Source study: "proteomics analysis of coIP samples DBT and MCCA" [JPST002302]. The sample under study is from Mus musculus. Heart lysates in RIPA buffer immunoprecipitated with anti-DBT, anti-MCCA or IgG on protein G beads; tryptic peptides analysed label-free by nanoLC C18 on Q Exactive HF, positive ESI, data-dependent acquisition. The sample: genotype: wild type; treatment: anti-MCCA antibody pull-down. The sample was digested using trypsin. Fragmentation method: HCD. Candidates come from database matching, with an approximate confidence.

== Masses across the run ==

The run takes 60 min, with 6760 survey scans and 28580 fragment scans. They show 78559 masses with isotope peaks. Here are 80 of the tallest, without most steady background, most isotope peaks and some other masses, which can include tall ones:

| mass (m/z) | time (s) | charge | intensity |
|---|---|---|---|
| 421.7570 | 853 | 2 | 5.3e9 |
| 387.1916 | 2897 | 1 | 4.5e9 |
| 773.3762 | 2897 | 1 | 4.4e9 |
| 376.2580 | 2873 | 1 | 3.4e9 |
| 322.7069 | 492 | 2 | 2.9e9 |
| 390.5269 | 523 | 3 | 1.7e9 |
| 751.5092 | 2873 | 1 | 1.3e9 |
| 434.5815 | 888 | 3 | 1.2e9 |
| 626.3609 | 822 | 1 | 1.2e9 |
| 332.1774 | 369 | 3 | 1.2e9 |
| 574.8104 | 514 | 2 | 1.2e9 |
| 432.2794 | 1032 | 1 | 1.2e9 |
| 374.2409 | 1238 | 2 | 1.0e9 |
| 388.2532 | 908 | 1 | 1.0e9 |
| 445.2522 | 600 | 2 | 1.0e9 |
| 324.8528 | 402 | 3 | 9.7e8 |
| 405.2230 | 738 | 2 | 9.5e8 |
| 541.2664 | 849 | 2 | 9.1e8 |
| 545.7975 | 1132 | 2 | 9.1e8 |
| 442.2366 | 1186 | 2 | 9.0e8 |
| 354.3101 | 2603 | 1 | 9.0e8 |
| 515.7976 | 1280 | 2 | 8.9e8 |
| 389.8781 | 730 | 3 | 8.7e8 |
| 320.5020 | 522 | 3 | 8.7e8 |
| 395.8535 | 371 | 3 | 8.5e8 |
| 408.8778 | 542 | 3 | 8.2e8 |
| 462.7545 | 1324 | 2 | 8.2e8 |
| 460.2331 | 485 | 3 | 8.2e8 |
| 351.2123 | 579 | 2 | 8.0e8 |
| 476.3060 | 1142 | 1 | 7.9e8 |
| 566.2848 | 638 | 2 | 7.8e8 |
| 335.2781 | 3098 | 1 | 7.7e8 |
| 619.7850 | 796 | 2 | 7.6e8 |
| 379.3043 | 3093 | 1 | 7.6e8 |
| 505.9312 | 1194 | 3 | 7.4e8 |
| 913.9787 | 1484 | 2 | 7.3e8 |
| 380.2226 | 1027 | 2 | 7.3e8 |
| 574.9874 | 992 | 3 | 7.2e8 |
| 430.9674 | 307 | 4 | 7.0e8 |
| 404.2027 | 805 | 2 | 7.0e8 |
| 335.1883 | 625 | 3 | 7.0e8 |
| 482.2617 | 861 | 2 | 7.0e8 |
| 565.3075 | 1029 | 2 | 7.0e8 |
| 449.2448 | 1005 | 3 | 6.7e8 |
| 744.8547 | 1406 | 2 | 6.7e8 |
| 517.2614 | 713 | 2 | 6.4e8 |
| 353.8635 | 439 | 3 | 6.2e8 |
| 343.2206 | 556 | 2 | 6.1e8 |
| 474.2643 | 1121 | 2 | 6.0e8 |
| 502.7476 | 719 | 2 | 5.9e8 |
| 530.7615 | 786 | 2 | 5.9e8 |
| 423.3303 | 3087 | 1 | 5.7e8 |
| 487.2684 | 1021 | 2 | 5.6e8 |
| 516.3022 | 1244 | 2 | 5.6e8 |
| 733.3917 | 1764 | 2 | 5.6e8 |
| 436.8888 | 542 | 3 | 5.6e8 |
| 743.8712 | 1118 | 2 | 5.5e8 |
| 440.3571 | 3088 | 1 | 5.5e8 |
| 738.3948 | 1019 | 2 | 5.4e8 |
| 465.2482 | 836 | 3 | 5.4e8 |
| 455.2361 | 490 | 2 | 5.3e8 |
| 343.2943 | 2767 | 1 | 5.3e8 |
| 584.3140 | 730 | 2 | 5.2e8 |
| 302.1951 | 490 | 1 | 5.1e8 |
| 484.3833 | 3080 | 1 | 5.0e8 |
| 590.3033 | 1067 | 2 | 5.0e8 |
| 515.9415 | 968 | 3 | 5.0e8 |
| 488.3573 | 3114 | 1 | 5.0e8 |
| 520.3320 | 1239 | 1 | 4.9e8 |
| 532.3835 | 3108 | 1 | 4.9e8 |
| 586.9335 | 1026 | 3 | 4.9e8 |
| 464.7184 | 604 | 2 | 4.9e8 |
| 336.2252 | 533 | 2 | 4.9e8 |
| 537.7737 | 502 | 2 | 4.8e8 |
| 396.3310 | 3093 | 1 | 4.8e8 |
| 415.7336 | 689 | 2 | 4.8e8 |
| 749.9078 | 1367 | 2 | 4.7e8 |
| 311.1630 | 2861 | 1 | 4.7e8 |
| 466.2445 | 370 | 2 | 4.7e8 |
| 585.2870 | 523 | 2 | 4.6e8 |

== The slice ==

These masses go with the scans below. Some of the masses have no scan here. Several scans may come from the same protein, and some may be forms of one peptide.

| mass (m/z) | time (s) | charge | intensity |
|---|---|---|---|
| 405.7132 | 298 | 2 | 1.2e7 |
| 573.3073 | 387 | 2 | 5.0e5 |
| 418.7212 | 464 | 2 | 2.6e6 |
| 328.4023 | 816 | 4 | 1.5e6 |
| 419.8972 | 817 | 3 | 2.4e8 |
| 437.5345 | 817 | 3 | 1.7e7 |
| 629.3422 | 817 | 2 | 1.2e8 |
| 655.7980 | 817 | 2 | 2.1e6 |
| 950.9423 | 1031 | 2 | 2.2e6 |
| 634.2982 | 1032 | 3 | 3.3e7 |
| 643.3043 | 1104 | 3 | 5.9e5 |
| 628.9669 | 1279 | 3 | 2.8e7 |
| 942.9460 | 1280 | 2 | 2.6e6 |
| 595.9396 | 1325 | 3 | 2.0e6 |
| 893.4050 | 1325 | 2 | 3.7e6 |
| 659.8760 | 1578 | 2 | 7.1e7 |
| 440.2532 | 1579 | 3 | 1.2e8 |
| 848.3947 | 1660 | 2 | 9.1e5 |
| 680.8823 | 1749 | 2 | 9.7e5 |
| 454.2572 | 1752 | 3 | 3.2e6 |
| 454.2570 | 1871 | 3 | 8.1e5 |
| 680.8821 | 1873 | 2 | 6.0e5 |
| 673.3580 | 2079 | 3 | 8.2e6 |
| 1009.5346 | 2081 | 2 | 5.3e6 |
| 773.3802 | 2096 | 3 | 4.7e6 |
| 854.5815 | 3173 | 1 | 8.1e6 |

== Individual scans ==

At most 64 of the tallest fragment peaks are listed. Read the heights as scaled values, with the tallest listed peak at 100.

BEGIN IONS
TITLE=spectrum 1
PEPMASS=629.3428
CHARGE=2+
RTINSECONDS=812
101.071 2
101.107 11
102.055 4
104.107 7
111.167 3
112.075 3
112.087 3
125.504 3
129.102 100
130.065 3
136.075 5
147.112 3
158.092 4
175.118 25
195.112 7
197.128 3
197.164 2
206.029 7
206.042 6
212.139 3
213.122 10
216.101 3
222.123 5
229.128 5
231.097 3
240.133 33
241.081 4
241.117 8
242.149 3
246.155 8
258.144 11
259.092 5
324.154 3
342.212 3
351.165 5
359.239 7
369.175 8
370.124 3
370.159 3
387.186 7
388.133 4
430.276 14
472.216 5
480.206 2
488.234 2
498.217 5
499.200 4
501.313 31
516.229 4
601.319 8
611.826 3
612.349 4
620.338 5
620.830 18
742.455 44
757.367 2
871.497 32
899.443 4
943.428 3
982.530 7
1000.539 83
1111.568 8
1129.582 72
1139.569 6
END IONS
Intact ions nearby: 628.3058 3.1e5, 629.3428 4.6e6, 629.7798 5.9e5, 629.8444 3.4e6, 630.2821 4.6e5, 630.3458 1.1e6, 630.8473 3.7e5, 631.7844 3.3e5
Peak labels: y1 (175.118); y2 (246.155); y3 (359.239); y4 (430.276); y5 (501.313); y7 (742.455); y8 (871.497); y9 (1000.539); y10 (1129.582); b2 (258.144); b3 (387.186); b4 (516.229); b6 (757.367); b8 (899.443); y1-NH3 (158.092); y2-NH3 (229.128); y3-NH3 (342.212); y6-NH3 (612.349); y9-H2O (982.530); y10-H2O (1111.568); b2-H2O (240.133); b2-NH3 (241.117); b3-H2O (369.175); b3-NH3 (370.159); b4-H2O (498.217); b4-NH3 (499.200); a1 (101.107); a4 (488.234); parent-H2O²⁺ (620.338); parent-NH3²⁺ (620.830); internal EE-CO (231.097); internal EE-H2O (241.081); internal LQ (242.149); internal EE (259.092); internal EEE-H2O (370.124); internal EEE (388.133); immonium Q (101.071); immonium E (102.055); immonium R-NH3 (112.087)
ID: KEEELQAALAR
Confidence: 0.99

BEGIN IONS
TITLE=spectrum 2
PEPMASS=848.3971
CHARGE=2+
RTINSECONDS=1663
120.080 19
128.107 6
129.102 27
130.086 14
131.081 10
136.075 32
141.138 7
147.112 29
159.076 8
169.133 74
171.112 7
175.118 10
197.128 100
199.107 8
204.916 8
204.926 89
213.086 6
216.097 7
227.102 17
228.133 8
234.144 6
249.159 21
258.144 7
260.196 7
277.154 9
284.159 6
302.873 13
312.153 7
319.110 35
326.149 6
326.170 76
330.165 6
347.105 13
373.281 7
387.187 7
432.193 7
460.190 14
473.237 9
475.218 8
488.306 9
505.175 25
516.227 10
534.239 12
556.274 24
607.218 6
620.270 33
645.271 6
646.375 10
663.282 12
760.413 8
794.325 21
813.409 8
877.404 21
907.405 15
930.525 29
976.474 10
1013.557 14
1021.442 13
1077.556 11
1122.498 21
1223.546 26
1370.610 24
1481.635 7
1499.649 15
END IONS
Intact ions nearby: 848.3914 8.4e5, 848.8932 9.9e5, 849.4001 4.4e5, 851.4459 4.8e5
Peak labels: y1 (147.112); y4 (534.239); y5 (663.282); y6 (794.325); y7 (907.405); y8 (1021.442); y9 (1122.498); y10 (1223.546); y11 (1370.610); y12 (1499.649); b2 (197.128); b3 (326.170); b4 (473.237); y1-H2O (129.102); y1-NH3 (130.086); y2-H2O (258.144); y3-H2O (387.187); y4-H2O (516.227); y5-H2O (645.271); y12-H2O (1481.635); b5-H2O (556.274); a2 (169.133); internal TN (216.097); internal NL (228.133); immonium F (120.080)
ID: (+26.02)-VAEFTTNLMEEEEK
Confidence: 0.80

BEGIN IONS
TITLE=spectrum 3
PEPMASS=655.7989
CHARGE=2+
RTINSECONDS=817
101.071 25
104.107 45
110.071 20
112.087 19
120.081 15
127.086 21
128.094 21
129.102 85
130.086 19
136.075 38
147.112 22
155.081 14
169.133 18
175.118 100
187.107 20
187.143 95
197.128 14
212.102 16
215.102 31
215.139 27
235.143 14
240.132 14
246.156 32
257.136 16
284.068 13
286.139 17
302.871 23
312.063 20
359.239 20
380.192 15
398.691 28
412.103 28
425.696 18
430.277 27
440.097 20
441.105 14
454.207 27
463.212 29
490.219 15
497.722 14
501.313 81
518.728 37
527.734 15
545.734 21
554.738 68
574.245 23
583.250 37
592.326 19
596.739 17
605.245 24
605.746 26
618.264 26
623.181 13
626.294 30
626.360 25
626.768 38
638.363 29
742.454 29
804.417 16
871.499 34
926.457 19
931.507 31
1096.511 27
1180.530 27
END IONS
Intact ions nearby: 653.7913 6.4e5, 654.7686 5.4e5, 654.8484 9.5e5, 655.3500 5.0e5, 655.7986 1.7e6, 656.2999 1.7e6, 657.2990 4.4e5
Relative to scan 1, the neutral mass is about 52.91 Da heavier. Shared peaks include scan 1's y1, y2, y3, y4, y5, y7 and y8. Shifted by that mass: scan 1's b3 to 440.097.
Peak labels: y1 (175.118); y2 (246.156); y3 (359.239); y4 (430.277); y5 (501.313); y7 (742.454); y8 (871.499); b3 (440.097); a3 (412.103); immonium Q (101.071); immonium R-NH3 (112.087)
ID: KEEELQAALAR and an iron(III) ion in place of three protons (+52.911 Da), position not fixed by the fragments
Confidence: 0.90

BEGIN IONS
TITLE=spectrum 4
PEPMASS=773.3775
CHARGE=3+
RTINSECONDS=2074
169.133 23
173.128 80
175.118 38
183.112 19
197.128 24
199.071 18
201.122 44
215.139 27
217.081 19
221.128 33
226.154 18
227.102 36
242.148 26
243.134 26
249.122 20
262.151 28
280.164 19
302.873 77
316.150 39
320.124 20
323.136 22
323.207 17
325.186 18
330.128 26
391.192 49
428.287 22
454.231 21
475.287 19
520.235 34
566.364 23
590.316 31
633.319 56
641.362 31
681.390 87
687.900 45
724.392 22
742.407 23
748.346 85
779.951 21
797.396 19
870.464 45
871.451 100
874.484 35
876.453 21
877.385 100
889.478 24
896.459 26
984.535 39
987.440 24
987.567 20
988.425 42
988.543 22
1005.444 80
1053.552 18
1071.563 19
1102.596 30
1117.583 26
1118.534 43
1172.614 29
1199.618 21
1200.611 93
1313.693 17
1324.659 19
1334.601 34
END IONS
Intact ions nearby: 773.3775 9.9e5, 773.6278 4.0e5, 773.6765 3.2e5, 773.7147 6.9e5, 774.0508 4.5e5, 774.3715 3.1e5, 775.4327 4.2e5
Peak labels: y1 (175.118); y3 (391.192); y4 (520.235); y5 (633.319); y6 (748.346); y7 (877.385); y8 (1005.444); y9 (1118.534); y11 (1334.601); b5 (641.362); b6 (742.407); b7 (871.451); b8 (984.535); b9 (1071.563); b10 (1200.611); b11 (1313.693); y8-H2O (987.440); y8-NH3 (988.425); b6-H2O (724.392); b9-H2O (1053.552); a10 (1172.614); internal IS-CO (173.128); internal IS-H2O (183.112); internal SE-H2O (199.071); internal IS (201.122); internal EL-CO (215.139); internal SE (217.081); internal LQ (242.148); internal EL (243.134)
ID: IRELETQ(+0.98)ISELQEDLESER
Confidence: 0.90

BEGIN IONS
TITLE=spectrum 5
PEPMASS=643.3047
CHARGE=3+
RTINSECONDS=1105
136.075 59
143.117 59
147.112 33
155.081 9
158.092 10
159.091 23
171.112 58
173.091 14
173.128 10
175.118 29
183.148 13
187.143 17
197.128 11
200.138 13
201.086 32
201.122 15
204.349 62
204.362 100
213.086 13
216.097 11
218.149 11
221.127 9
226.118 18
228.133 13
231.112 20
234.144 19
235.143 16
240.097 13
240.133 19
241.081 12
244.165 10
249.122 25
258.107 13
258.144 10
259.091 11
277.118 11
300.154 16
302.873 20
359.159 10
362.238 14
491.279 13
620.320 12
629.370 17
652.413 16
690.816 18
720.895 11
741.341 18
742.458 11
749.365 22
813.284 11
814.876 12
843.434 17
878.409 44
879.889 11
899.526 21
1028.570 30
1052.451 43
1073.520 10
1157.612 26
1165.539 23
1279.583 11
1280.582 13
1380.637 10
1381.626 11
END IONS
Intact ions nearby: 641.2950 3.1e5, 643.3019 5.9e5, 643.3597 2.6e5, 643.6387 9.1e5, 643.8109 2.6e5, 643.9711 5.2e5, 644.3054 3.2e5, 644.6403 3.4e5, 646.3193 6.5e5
Peak labels: -
ID: no reliable match

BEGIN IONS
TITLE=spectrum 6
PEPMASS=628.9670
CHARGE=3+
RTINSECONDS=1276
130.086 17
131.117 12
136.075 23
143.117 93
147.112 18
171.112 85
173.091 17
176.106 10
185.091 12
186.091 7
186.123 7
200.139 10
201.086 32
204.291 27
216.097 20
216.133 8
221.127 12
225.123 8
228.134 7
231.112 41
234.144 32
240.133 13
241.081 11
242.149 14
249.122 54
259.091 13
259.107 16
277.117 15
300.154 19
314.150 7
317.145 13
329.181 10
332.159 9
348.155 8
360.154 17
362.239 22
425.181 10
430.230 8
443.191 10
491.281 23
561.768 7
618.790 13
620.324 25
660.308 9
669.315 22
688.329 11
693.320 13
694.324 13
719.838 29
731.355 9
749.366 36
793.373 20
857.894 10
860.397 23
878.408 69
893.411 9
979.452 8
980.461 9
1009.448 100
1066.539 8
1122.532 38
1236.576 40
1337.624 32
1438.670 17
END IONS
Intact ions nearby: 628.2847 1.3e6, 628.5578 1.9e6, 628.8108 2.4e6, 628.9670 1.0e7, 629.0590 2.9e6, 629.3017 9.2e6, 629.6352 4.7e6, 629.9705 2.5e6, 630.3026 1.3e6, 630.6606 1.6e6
Peak labels: y1 (147.112); y2 (234.144); y3 (362.239); y4 (491.281); y5 (620.324); y6 (749.366); y7 (878.408); y8 (1009.448); y9 (1122.532); y9²⁺ (561.768); y10 (1236.576); y10²⁺ (618.790); y11 (1337.624); y11²⁺ (669.315); y12 (1438.670); y12²⁺ (719.838); y13²⁺ (793.373); y14²⁺ (857.894); y15²⁺ (893.411); b2 (171.112); b3 (300.154); y1-NH3 (130.086); y2-H2O (216.133); y6-H2O (731.355); y7-H2O (860.397); y11-H2O²⁺ (660.308); a2 (143.117); internal AE-CO (173.091); internal NL-CO (200.139); internal AE (201.086); internal TN (216.097); internal FT-CO (221.127); internal NL (228.134); internal FT-H2O (231.112); internal EE-H2O (241.081); internal FT (249.122); internal EE (259.091); internal EF-H2O (259.107); internal EF (277.117); internal TTN (317.145); internal TNL (329.181); internal AEF (348.155); internal TTNL (430.230)
ID: VAEFTTNLMEEEEKSK
Confidence: 0.99

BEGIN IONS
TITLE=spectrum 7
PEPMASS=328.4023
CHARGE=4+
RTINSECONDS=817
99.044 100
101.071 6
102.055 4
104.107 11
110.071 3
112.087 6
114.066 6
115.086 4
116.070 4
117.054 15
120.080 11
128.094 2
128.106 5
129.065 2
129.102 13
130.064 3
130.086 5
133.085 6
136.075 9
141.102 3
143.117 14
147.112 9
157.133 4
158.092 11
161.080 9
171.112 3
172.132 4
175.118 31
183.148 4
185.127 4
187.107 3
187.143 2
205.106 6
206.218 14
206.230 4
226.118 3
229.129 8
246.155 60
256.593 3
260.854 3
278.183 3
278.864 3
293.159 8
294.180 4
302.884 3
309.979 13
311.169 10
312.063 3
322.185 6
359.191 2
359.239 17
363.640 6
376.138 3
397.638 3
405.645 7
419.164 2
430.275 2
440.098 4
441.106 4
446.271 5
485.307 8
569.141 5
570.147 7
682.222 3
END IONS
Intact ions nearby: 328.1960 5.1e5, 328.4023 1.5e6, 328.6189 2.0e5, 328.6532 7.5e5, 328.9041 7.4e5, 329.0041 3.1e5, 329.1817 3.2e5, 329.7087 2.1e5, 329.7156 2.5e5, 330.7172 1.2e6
The same neutral mass as scan 3, at another charge and at about the same time. Recurring here: scan 3's b3, y1, y2, y3 and y4.
Peak labels: y1 (175.118); y2 (246.155); y3 (359.239); y4 (430.275); b3 (440.098); b4 (569.141); b5 (682.222); b6²⁺ (405.645); y1-NH3 (158.092); y2-NH3 (229.129); immonium Q (101.071); immonium E (102.055); immonium R-NH3 (112.087)
ID: KEEELQAALAR, carrying an iron(III) ion in place of three protons (+52.911 Da) at an undetermined site
Confidence: 0.90

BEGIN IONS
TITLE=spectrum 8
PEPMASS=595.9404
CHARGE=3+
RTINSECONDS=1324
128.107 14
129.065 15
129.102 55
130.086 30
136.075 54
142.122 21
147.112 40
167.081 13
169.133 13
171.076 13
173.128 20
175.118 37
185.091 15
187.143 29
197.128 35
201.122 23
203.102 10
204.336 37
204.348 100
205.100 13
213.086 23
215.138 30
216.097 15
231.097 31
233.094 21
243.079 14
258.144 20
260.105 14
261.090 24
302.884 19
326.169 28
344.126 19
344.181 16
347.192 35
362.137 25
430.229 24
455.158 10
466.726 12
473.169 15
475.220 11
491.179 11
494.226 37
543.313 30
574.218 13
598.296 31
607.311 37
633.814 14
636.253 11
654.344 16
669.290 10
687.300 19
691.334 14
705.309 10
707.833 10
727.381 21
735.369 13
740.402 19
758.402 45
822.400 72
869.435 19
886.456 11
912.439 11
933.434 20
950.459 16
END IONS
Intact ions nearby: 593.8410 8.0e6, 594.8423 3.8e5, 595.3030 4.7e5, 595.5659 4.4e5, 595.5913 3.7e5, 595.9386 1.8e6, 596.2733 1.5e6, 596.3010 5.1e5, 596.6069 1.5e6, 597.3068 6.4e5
Peak labels: y1 (147.112); y3 (347.192); y4 (494.226); y5 (607.311); y6 (735.369); y7 (822.400); y8 (950.459); b2 (215.138); b3 (344.181); b4 (475.220); b6 (705.309); y1-H2O (129.102); y1-NH3 (130.086); y2-H2O (258.144); y4-CH4SO (430.229); y5-CH4SO (543.313); y7-CH4SO (758.402); y8-CH4SO (886.456); y8-NH3 (933.434); y8-H2O²⁺ (466.726); b2-H2O (197.128); b3-H2O (326.169); b6-H2O (687.300); a2 (187.143); internal TEM-H2O (344.126); internal TEM (362.137); internal TEME (491.179)
ID: LTEMETMQSQLM(+15.99)AEK
Confidence: 0.99

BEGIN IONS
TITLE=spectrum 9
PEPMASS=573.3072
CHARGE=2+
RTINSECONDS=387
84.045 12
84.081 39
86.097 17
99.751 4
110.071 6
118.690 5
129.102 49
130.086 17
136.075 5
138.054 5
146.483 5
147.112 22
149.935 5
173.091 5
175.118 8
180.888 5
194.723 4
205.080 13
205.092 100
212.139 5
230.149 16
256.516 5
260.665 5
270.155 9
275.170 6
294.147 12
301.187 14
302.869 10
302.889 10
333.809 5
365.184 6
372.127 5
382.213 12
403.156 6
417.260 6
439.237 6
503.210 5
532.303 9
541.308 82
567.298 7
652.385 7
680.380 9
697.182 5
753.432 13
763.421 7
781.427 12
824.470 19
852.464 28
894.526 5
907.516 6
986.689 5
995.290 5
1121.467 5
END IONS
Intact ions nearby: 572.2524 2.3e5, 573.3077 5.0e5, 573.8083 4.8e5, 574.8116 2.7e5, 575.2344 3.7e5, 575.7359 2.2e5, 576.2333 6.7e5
Peak labels: y1 (147.112); y2 (294.147); y3 (365.184); b3 (439.237); b4 (567.298); b5 (680.380); b6 (781.427); b7 (852.464); y1-H2O (129.102); y1-NH3 (130.086); y2-CH4SO (230.149); y3-CH4SO (301.187); b6-H2O (763.421); b6-H2O²⁺ (382.213); a5 (652.385); a6 (753.432); a7 (824.470); parent-CH4SO²⁺ (541.308); immonium Q-NH3 (84.045); immonium K-NH3 (84.081); immonium L/I (86.097)
ID: (+26.02)-RQQQLTAM(+15.99)K
Confidence: 0.70

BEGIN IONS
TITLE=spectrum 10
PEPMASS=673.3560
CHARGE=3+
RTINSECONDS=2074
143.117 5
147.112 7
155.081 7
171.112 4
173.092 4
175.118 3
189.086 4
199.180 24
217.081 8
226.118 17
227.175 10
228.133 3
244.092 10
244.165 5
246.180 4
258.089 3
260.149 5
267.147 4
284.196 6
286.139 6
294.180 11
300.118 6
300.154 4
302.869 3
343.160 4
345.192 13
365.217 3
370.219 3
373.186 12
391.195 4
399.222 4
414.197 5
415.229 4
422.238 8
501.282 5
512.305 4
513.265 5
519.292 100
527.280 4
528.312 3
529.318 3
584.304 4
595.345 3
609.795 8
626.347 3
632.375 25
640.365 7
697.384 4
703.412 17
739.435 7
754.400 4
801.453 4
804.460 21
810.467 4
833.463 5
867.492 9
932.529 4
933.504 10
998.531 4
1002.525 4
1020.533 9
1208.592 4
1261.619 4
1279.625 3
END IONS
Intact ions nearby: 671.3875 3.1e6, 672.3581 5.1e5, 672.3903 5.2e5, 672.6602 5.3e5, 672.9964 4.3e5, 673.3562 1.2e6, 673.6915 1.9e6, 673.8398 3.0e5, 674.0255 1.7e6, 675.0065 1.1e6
Peak labels: y1 (147.112); y2 (294.180); y3 (365.217); y4 (422.238); y5 (519.292); y5²⁺ (260.149); y6 (632.375); y7 (703.412); y8 (804.460); y9 (933.504); y10 (1020.533); y12 (1208.592); y13 (1279.625); b2 (227.175); b3 (284.196); b5 (512.305); b6 (640.365); b7 (739.435); b8 (810.467); b9 (867.492); b10 (998.531); y10-H2O (1002.525); y13-H2O (1261.619); a2 (199.180); internal IG-CO (143.117); internal PG (155.081); internal IG (171.112); internal TA (173.092); internal SE-CO (189.086); internal SE (217.081); internal PGA (226.118); internal QV (228.133); internal DQ (244.092); internal GLD (286.139); internal DQV (343.160); internal PGAF (373.186); internal IGLD (399.222); internal GLDQ (414.197)
ID: IIGLDQVAGMSETALPGAFK
Confidence: 0.99

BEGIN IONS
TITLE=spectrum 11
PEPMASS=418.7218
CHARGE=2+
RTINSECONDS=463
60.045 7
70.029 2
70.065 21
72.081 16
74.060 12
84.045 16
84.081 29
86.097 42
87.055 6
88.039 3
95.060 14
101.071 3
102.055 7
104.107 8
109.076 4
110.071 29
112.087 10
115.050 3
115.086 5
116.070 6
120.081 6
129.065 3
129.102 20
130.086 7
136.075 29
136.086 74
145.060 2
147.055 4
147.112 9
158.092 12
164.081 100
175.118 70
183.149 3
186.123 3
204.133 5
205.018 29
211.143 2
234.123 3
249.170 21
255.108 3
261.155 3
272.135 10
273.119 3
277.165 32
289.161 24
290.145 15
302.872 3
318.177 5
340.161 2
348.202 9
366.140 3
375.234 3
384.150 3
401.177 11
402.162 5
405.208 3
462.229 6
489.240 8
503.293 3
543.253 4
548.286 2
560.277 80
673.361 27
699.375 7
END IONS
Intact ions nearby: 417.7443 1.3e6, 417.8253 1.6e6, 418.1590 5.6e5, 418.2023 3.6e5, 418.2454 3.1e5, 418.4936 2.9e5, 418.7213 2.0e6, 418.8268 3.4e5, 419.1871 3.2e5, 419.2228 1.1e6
Peak labels: y1 (175.118); y2 (289.161); y4 (489.240); y5 (560.277); y6 (673.361); b1 (164.081); b2 (277.165); b3 (348.202); b5 (548.286); y1-NH3 (158.092); y2-NH3 (272.135); y3-NH3 (401.177); y5-NH3 (543.253); a1 (136.086); a2 (249.170); immonium E-H2O (84.045); immonium L/I (86.097); immonium N (87.055); immonium E (102.055); immonium H (110.071); immonium R-NH3 (112.087)
ID: (+26.02)-HLAAENR
Confidence: 0.85

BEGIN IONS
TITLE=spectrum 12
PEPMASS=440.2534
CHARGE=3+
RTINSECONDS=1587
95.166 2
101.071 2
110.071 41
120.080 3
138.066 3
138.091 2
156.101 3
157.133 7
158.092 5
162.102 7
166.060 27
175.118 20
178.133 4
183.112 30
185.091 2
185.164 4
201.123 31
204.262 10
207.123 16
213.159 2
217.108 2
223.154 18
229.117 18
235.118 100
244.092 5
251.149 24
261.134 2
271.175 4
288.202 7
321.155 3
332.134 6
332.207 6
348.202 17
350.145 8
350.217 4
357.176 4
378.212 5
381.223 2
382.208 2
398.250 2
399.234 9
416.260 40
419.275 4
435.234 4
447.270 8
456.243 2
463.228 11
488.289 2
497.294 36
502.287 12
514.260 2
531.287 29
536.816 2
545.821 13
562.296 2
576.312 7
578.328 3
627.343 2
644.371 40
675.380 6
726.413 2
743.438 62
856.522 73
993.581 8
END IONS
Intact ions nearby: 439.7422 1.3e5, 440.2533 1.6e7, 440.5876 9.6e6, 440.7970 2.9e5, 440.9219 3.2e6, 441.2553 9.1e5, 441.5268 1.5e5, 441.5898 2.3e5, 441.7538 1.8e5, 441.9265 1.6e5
Peak labels: y1 (175.118); y2 (288.202); y3 (416.260); y4 (531.287); y5 (644.371); y6 (743.438); y7 (856.522); y8 (993.581); y8²⁺ (497.294); y9²⁺ (545.821); b2 (229.117); b4 (463.228); b5 (576.312); b6 (675.380); y1-NH3 (158.092); y2-NH3 (271.175); y3-H2O (398.250); y3-NH3 (399.234); y4-NH3 (514.260); y5-NH3 (627.343); y6-NH3 (726.413); y8-H2O²⁺ (488.289); y9-H2O²⁺ (536.816); a2 (201.123); a4 (435.234); internal LV-CO (185.164); internal PH-CO (207.123); internal LV (213.159); internal HL-CO (223.154); internal PH (235.118); internal DQ (244.092); internal HL (251.149); internal PHL (348.202); internal DPH (350.145); internal HLV (350.217); internal LDQ (357.176); internal PHLV (447.270); internal VLDQ (456.243); immonium Q (101.071); immonium H (110.071)
ID: LDPHLVLDQLR
Confidence: 0.99

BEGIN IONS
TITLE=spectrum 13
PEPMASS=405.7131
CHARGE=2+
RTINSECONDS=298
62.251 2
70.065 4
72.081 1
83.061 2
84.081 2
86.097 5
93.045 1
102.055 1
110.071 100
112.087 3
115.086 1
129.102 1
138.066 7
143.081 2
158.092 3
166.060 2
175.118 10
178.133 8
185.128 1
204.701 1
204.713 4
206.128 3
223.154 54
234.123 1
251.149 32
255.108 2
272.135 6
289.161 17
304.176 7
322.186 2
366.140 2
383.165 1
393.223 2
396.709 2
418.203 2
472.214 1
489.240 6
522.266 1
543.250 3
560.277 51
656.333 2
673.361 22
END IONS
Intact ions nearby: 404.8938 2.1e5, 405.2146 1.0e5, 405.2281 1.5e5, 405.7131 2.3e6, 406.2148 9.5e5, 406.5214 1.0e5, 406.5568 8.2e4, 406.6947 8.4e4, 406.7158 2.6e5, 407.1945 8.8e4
Compared with scan 11, this peptide measures about 26.02 Da lighter. Recurring here: scan 11's y1, y2, y4, y5 and y6. Moved by the same mass: that scan's b2 to 251.149, b3 to 322.186, b5 to 522.266.
Peak labels: y1 (175.118); y2 (289.161); y3 (418.203); y4 (489.240); y5 (560.277); y6 (673.361); b2 (251.149); b3 (322.186); b4 (393.223); b5 (522.266); y1-NH3 (158.092); y2-NH3 (272.135); y4-NH3 (472.214); y5-NH3 (543.250); y6-NH3 (656.333); b3-H2O (304.176); a2 (223.154); parent-H2O²⁺ (396.709); internal AA-CO (115.086); internal AA (143.081); internal LA (185.128); immonium L/I (86.097); immonium E (102.055); immonium H (110.071); immonium R-NH3 (112.087)
ID: HLAAENR
Confidence: 0.99

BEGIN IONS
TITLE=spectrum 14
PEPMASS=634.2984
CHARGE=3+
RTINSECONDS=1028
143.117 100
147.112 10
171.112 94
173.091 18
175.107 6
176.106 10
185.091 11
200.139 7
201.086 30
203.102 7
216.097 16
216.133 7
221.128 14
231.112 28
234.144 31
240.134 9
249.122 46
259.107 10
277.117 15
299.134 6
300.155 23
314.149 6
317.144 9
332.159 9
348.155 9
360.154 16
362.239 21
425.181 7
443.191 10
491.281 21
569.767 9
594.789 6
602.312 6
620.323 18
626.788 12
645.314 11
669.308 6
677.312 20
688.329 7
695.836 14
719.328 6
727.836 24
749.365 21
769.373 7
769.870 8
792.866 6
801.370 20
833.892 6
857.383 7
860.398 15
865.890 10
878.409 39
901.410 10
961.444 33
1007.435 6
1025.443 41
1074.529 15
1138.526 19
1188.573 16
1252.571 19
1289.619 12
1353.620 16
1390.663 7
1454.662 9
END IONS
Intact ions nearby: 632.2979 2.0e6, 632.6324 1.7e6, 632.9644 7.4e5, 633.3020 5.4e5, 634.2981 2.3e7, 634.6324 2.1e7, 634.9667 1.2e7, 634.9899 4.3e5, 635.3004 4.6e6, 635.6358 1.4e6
Against scan 6, this peptide measures about 15.99 Da heavier. Recurring here: scan 6's b3, y1, y2, y3, y4, y5, y6 and y7. Moved by the same mass, divided by the ion's charge: scan 6's y8 to 1025.443, y9 to 1138.526, y9²⁺ to 569.767, y10 to 1252.571, y10²⁺ to 626.788.
Peak labels: y1 (147.112); y2 (234.144); y3 (362.239); y4 (491.281); y5 (620.323); y6 (749.365); y7 (878.409); y8 (1025.443); y9 (1138.526); y9²⁺ (569.767); y10 (1252.571); y10²⁺ (626.788); y11 (1353.620); y11²⁺ (677.312); y12 (1454.662); y12²⁺ (727.836); y13²⁺ (801.370); y14²⁺ (865.890); y15²⁺ (901.410); b2 (171.112); b3 (300.155); y2-H2O (216.133); y5-H2O (602.312); y7-H2O (860.398); y8-CH4SO (961.444); y8-H2O (1007.435); y9-CH4SO (1074.529); y10-CH4SO (1188.573); y10-CH4SO²⁺ (594.789); y11-CH4SO (1289.619); y11-CH4SO²⁺ (645.314); y12-CH4SO (1390.663); y12-CH4SO²⁺ (695.836); y12-NH3²⁺ (719.328); y13-CH4SO²⁺ (769.373); y14-CH4SO²⁺ (833.892); y14-NH3²⁺ (857.383); a2 (143.117); internal AE-CO (173.091); internal TT-CO (175.107); internal TT-H2O (185.091); internal AE (201.086); internal TT (203.102); internal TN (216.097); internal FT-CO (221.128); internal FT-H2O (231.112); internal FT (249.122); internal EF-H2O (259.107); internal EF (277.117); internal TTN-H2O (299.134); internal TTN (317.144); internal AEF (348.155); y13-CH4SO²⁺ isotope (769.870)
ID: VAEFTTNLM(+15.99)EEEEKSK
Confidence: 0.99

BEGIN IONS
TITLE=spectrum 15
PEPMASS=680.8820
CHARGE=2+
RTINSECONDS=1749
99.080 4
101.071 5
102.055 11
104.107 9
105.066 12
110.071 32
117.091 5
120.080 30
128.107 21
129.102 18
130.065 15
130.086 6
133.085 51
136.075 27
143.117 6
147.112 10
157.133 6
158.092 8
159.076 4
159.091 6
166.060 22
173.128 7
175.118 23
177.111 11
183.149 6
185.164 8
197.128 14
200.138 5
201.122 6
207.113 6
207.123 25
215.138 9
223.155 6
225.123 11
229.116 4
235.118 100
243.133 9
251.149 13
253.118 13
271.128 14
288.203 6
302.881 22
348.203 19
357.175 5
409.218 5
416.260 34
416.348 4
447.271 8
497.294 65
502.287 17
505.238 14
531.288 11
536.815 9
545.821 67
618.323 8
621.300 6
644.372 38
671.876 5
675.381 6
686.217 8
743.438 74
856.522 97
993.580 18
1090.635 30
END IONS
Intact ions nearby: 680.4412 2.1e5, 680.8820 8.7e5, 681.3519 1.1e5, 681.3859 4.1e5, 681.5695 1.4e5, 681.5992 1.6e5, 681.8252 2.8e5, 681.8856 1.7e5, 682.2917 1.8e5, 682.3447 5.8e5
Relative to scan 12, this peptide measures about 42.01 Da heavier. Recurring here: that scan's y3, y4, y5, y6, y7, y8, y8²⁺ and y9²⁺. Shifted by that mass: scan 12's b2 to 271.128, b4 to 505.238, b5 to 618.323.
Peak labels: y1 (175.118); y2 (288.203); y3 (416.260); y4 (531.288); y5 (644.372); y6 (743.438); y7 (856.522); y8 (993.580); y8²⁺ (497.294); y9 (1090.635); y9²⁺ (545.821); b2 (271.128); b4 (505.238); b5 (618.323); y1-NH3 (158.092); y9-H2O²⁺ (536.815); b2-H2O (253.118); a1 (128.107); a2 (243.133); parent-H2O²⁺ (671.876); internal LD-CO (201.122); internal PH-CO (207.123); internal HL-CO (223.155); internal LD (229.116); internal PH (235.118); internal HL (251.149); internal PHL (348.203); internal LDQ (357.175); internal PHLV (447.271); internal PHLVLD (675.381); immonium Q (101.071); immonium H (110.071)
ID: (+42.01)-LDPHLVLDQLR
Confidence: 0.90

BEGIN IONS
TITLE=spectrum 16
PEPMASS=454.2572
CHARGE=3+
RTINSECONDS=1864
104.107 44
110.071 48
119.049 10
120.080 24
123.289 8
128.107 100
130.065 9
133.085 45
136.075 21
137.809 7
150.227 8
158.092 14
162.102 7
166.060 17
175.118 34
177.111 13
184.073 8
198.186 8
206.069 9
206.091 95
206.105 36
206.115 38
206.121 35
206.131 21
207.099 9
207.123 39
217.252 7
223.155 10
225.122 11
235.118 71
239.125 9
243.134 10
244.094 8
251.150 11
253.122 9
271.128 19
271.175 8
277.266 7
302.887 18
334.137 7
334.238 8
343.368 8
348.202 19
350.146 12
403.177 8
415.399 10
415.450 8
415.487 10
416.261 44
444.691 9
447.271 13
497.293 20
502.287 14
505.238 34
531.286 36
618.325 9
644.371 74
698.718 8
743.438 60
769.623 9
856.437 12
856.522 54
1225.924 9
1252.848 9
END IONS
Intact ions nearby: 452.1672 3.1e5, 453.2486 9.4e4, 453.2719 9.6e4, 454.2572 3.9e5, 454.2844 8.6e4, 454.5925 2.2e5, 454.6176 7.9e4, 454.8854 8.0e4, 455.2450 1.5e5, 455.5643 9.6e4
The same neutral mass as scan 15, in a different charge state, but 2 min later. The peaks in common include scan 15's b5, y1, y3, y4, y5, y6, y7 and y8²⁺.
Peak labels: y1 (175.118); y3 (416.261); y4 (531.286); y5 (644.371); y6 (743.438); y7 (856.522); y8²⁺ (497.293); b2 (271.128); b4 (505.238); b4²⁺ (253.122); b5 (618.325); y1-NH3 (158.092); y2-NH3 (271.175); a1 (128.107); a2 (243.134); internal PH-CO (207.123); internal HL-CO (223.155); internal PH (235.118); internal DQ (244.094); internal HL (251.150); internal PHL (348.202); internal DPH (350.146); internal PHLV (447.271); immonium H (110.071)
ID: (+42.01)-LDPHLVLDQLR
Confidence: 0.85

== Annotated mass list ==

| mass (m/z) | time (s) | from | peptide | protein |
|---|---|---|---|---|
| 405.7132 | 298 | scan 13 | HLAAENR | Myh9 |
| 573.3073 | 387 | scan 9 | (+26.02)-RQQQLTAM(+15.99)K (uncertain) | Myh9 (or a close relative), if the peptide is right |
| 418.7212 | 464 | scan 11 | (+26.02)-HLAAENR | Myh9 |
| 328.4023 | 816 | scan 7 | KEEELQAALAR + an iron(III) ion in place of three protons (+52.911 Da) (site open) | Myh9 (or a close relative) |
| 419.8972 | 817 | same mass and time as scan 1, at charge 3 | KEEELQAALAR | Myh9 (or a close relative) |
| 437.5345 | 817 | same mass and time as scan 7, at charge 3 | KEEELQAALAR plus an iron(III) ion in place of three protons (+52.911 Da), site not determined | Myh9 (or a close relative) |
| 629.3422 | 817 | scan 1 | KEEELQAALAR | Myh9 (or a close relative) |
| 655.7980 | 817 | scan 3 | KEEELQAALAR and an iron(III) ion in place of three protons (+52.911 Da), position not fixed by the fragments | Myh9 (or a close relative) |
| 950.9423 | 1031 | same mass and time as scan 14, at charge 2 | VAEFTTNLM(+15.99)EEEEKSK | Myh9 |
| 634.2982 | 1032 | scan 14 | VAEFTTNLM(+15.99)EEEEKSK | Myh9 |
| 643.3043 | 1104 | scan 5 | unknown | - |
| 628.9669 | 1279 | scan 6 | VAEFTTNLMEEEEKSK | Myh9 |
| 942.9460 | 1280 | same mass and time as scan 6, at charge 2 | VAEFTTNLMEEEEKSK | Myh9 |
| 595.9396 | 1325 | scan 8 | LTEMETMQSQLM(+15.99)AEK | Myh9 |
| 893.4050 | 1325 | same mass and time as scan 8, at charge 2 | LTEMETMQSQLM(+15.99)AEK | Myh9 |
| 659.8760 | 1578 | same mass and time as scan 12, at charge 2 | LDPHLVLDQLR | Myh9 (or a close relative) |
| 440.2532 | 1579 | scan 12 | LDPHLVLDQLR | Myh9 (or a close relative) |
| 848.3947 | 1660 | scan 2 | (+26.02)-VAEFTTNLMEEEEK (uncertain) | Myh9, if the peptide is right |
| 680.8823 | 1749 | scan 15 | (+42.01)-LDPHLVLDQLR | Myh9 (or a close relative) |
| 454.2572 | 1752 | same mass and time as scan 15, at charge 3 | (+42.01)-LDPHLVLDQLR | Myh9 (or a close relative) |
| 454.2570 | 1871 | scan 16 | (+42.01)-LDPHLVLDQLR | Myh9 (or a close relative) |
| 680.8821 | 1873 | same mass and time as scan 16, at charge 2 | (+42.01)-LDPHLVLDQLR | Myh9 (or a close relative) |
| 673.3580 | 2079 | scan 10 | IIGLDQVAGMSETALPGAFK | Myh9 |
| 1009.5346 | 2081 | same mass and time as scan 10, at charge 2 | IIGLDQVAGMSETALPGAFK | Myh9 |
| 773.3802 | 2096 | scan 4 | IRELETQ(+0.98)ISELQEDLESER | Myh9 |
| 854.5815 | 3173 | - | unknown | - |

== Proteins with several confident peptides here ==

- Scans 1, 3, 4, 6, 7, 8, 10, 11, 12, 13, 14, 15 and 16: 7 peptides of Myosin-9 (Myh9, Q8VDD5). These scans cover residues 618-637, 683-693, 861-882, 1001-1016, 1081-1091 and 1106-1124 of its 1960 residues. 2 of the peptides could also come from a close relative. Scans 2 and 9 may belong here too.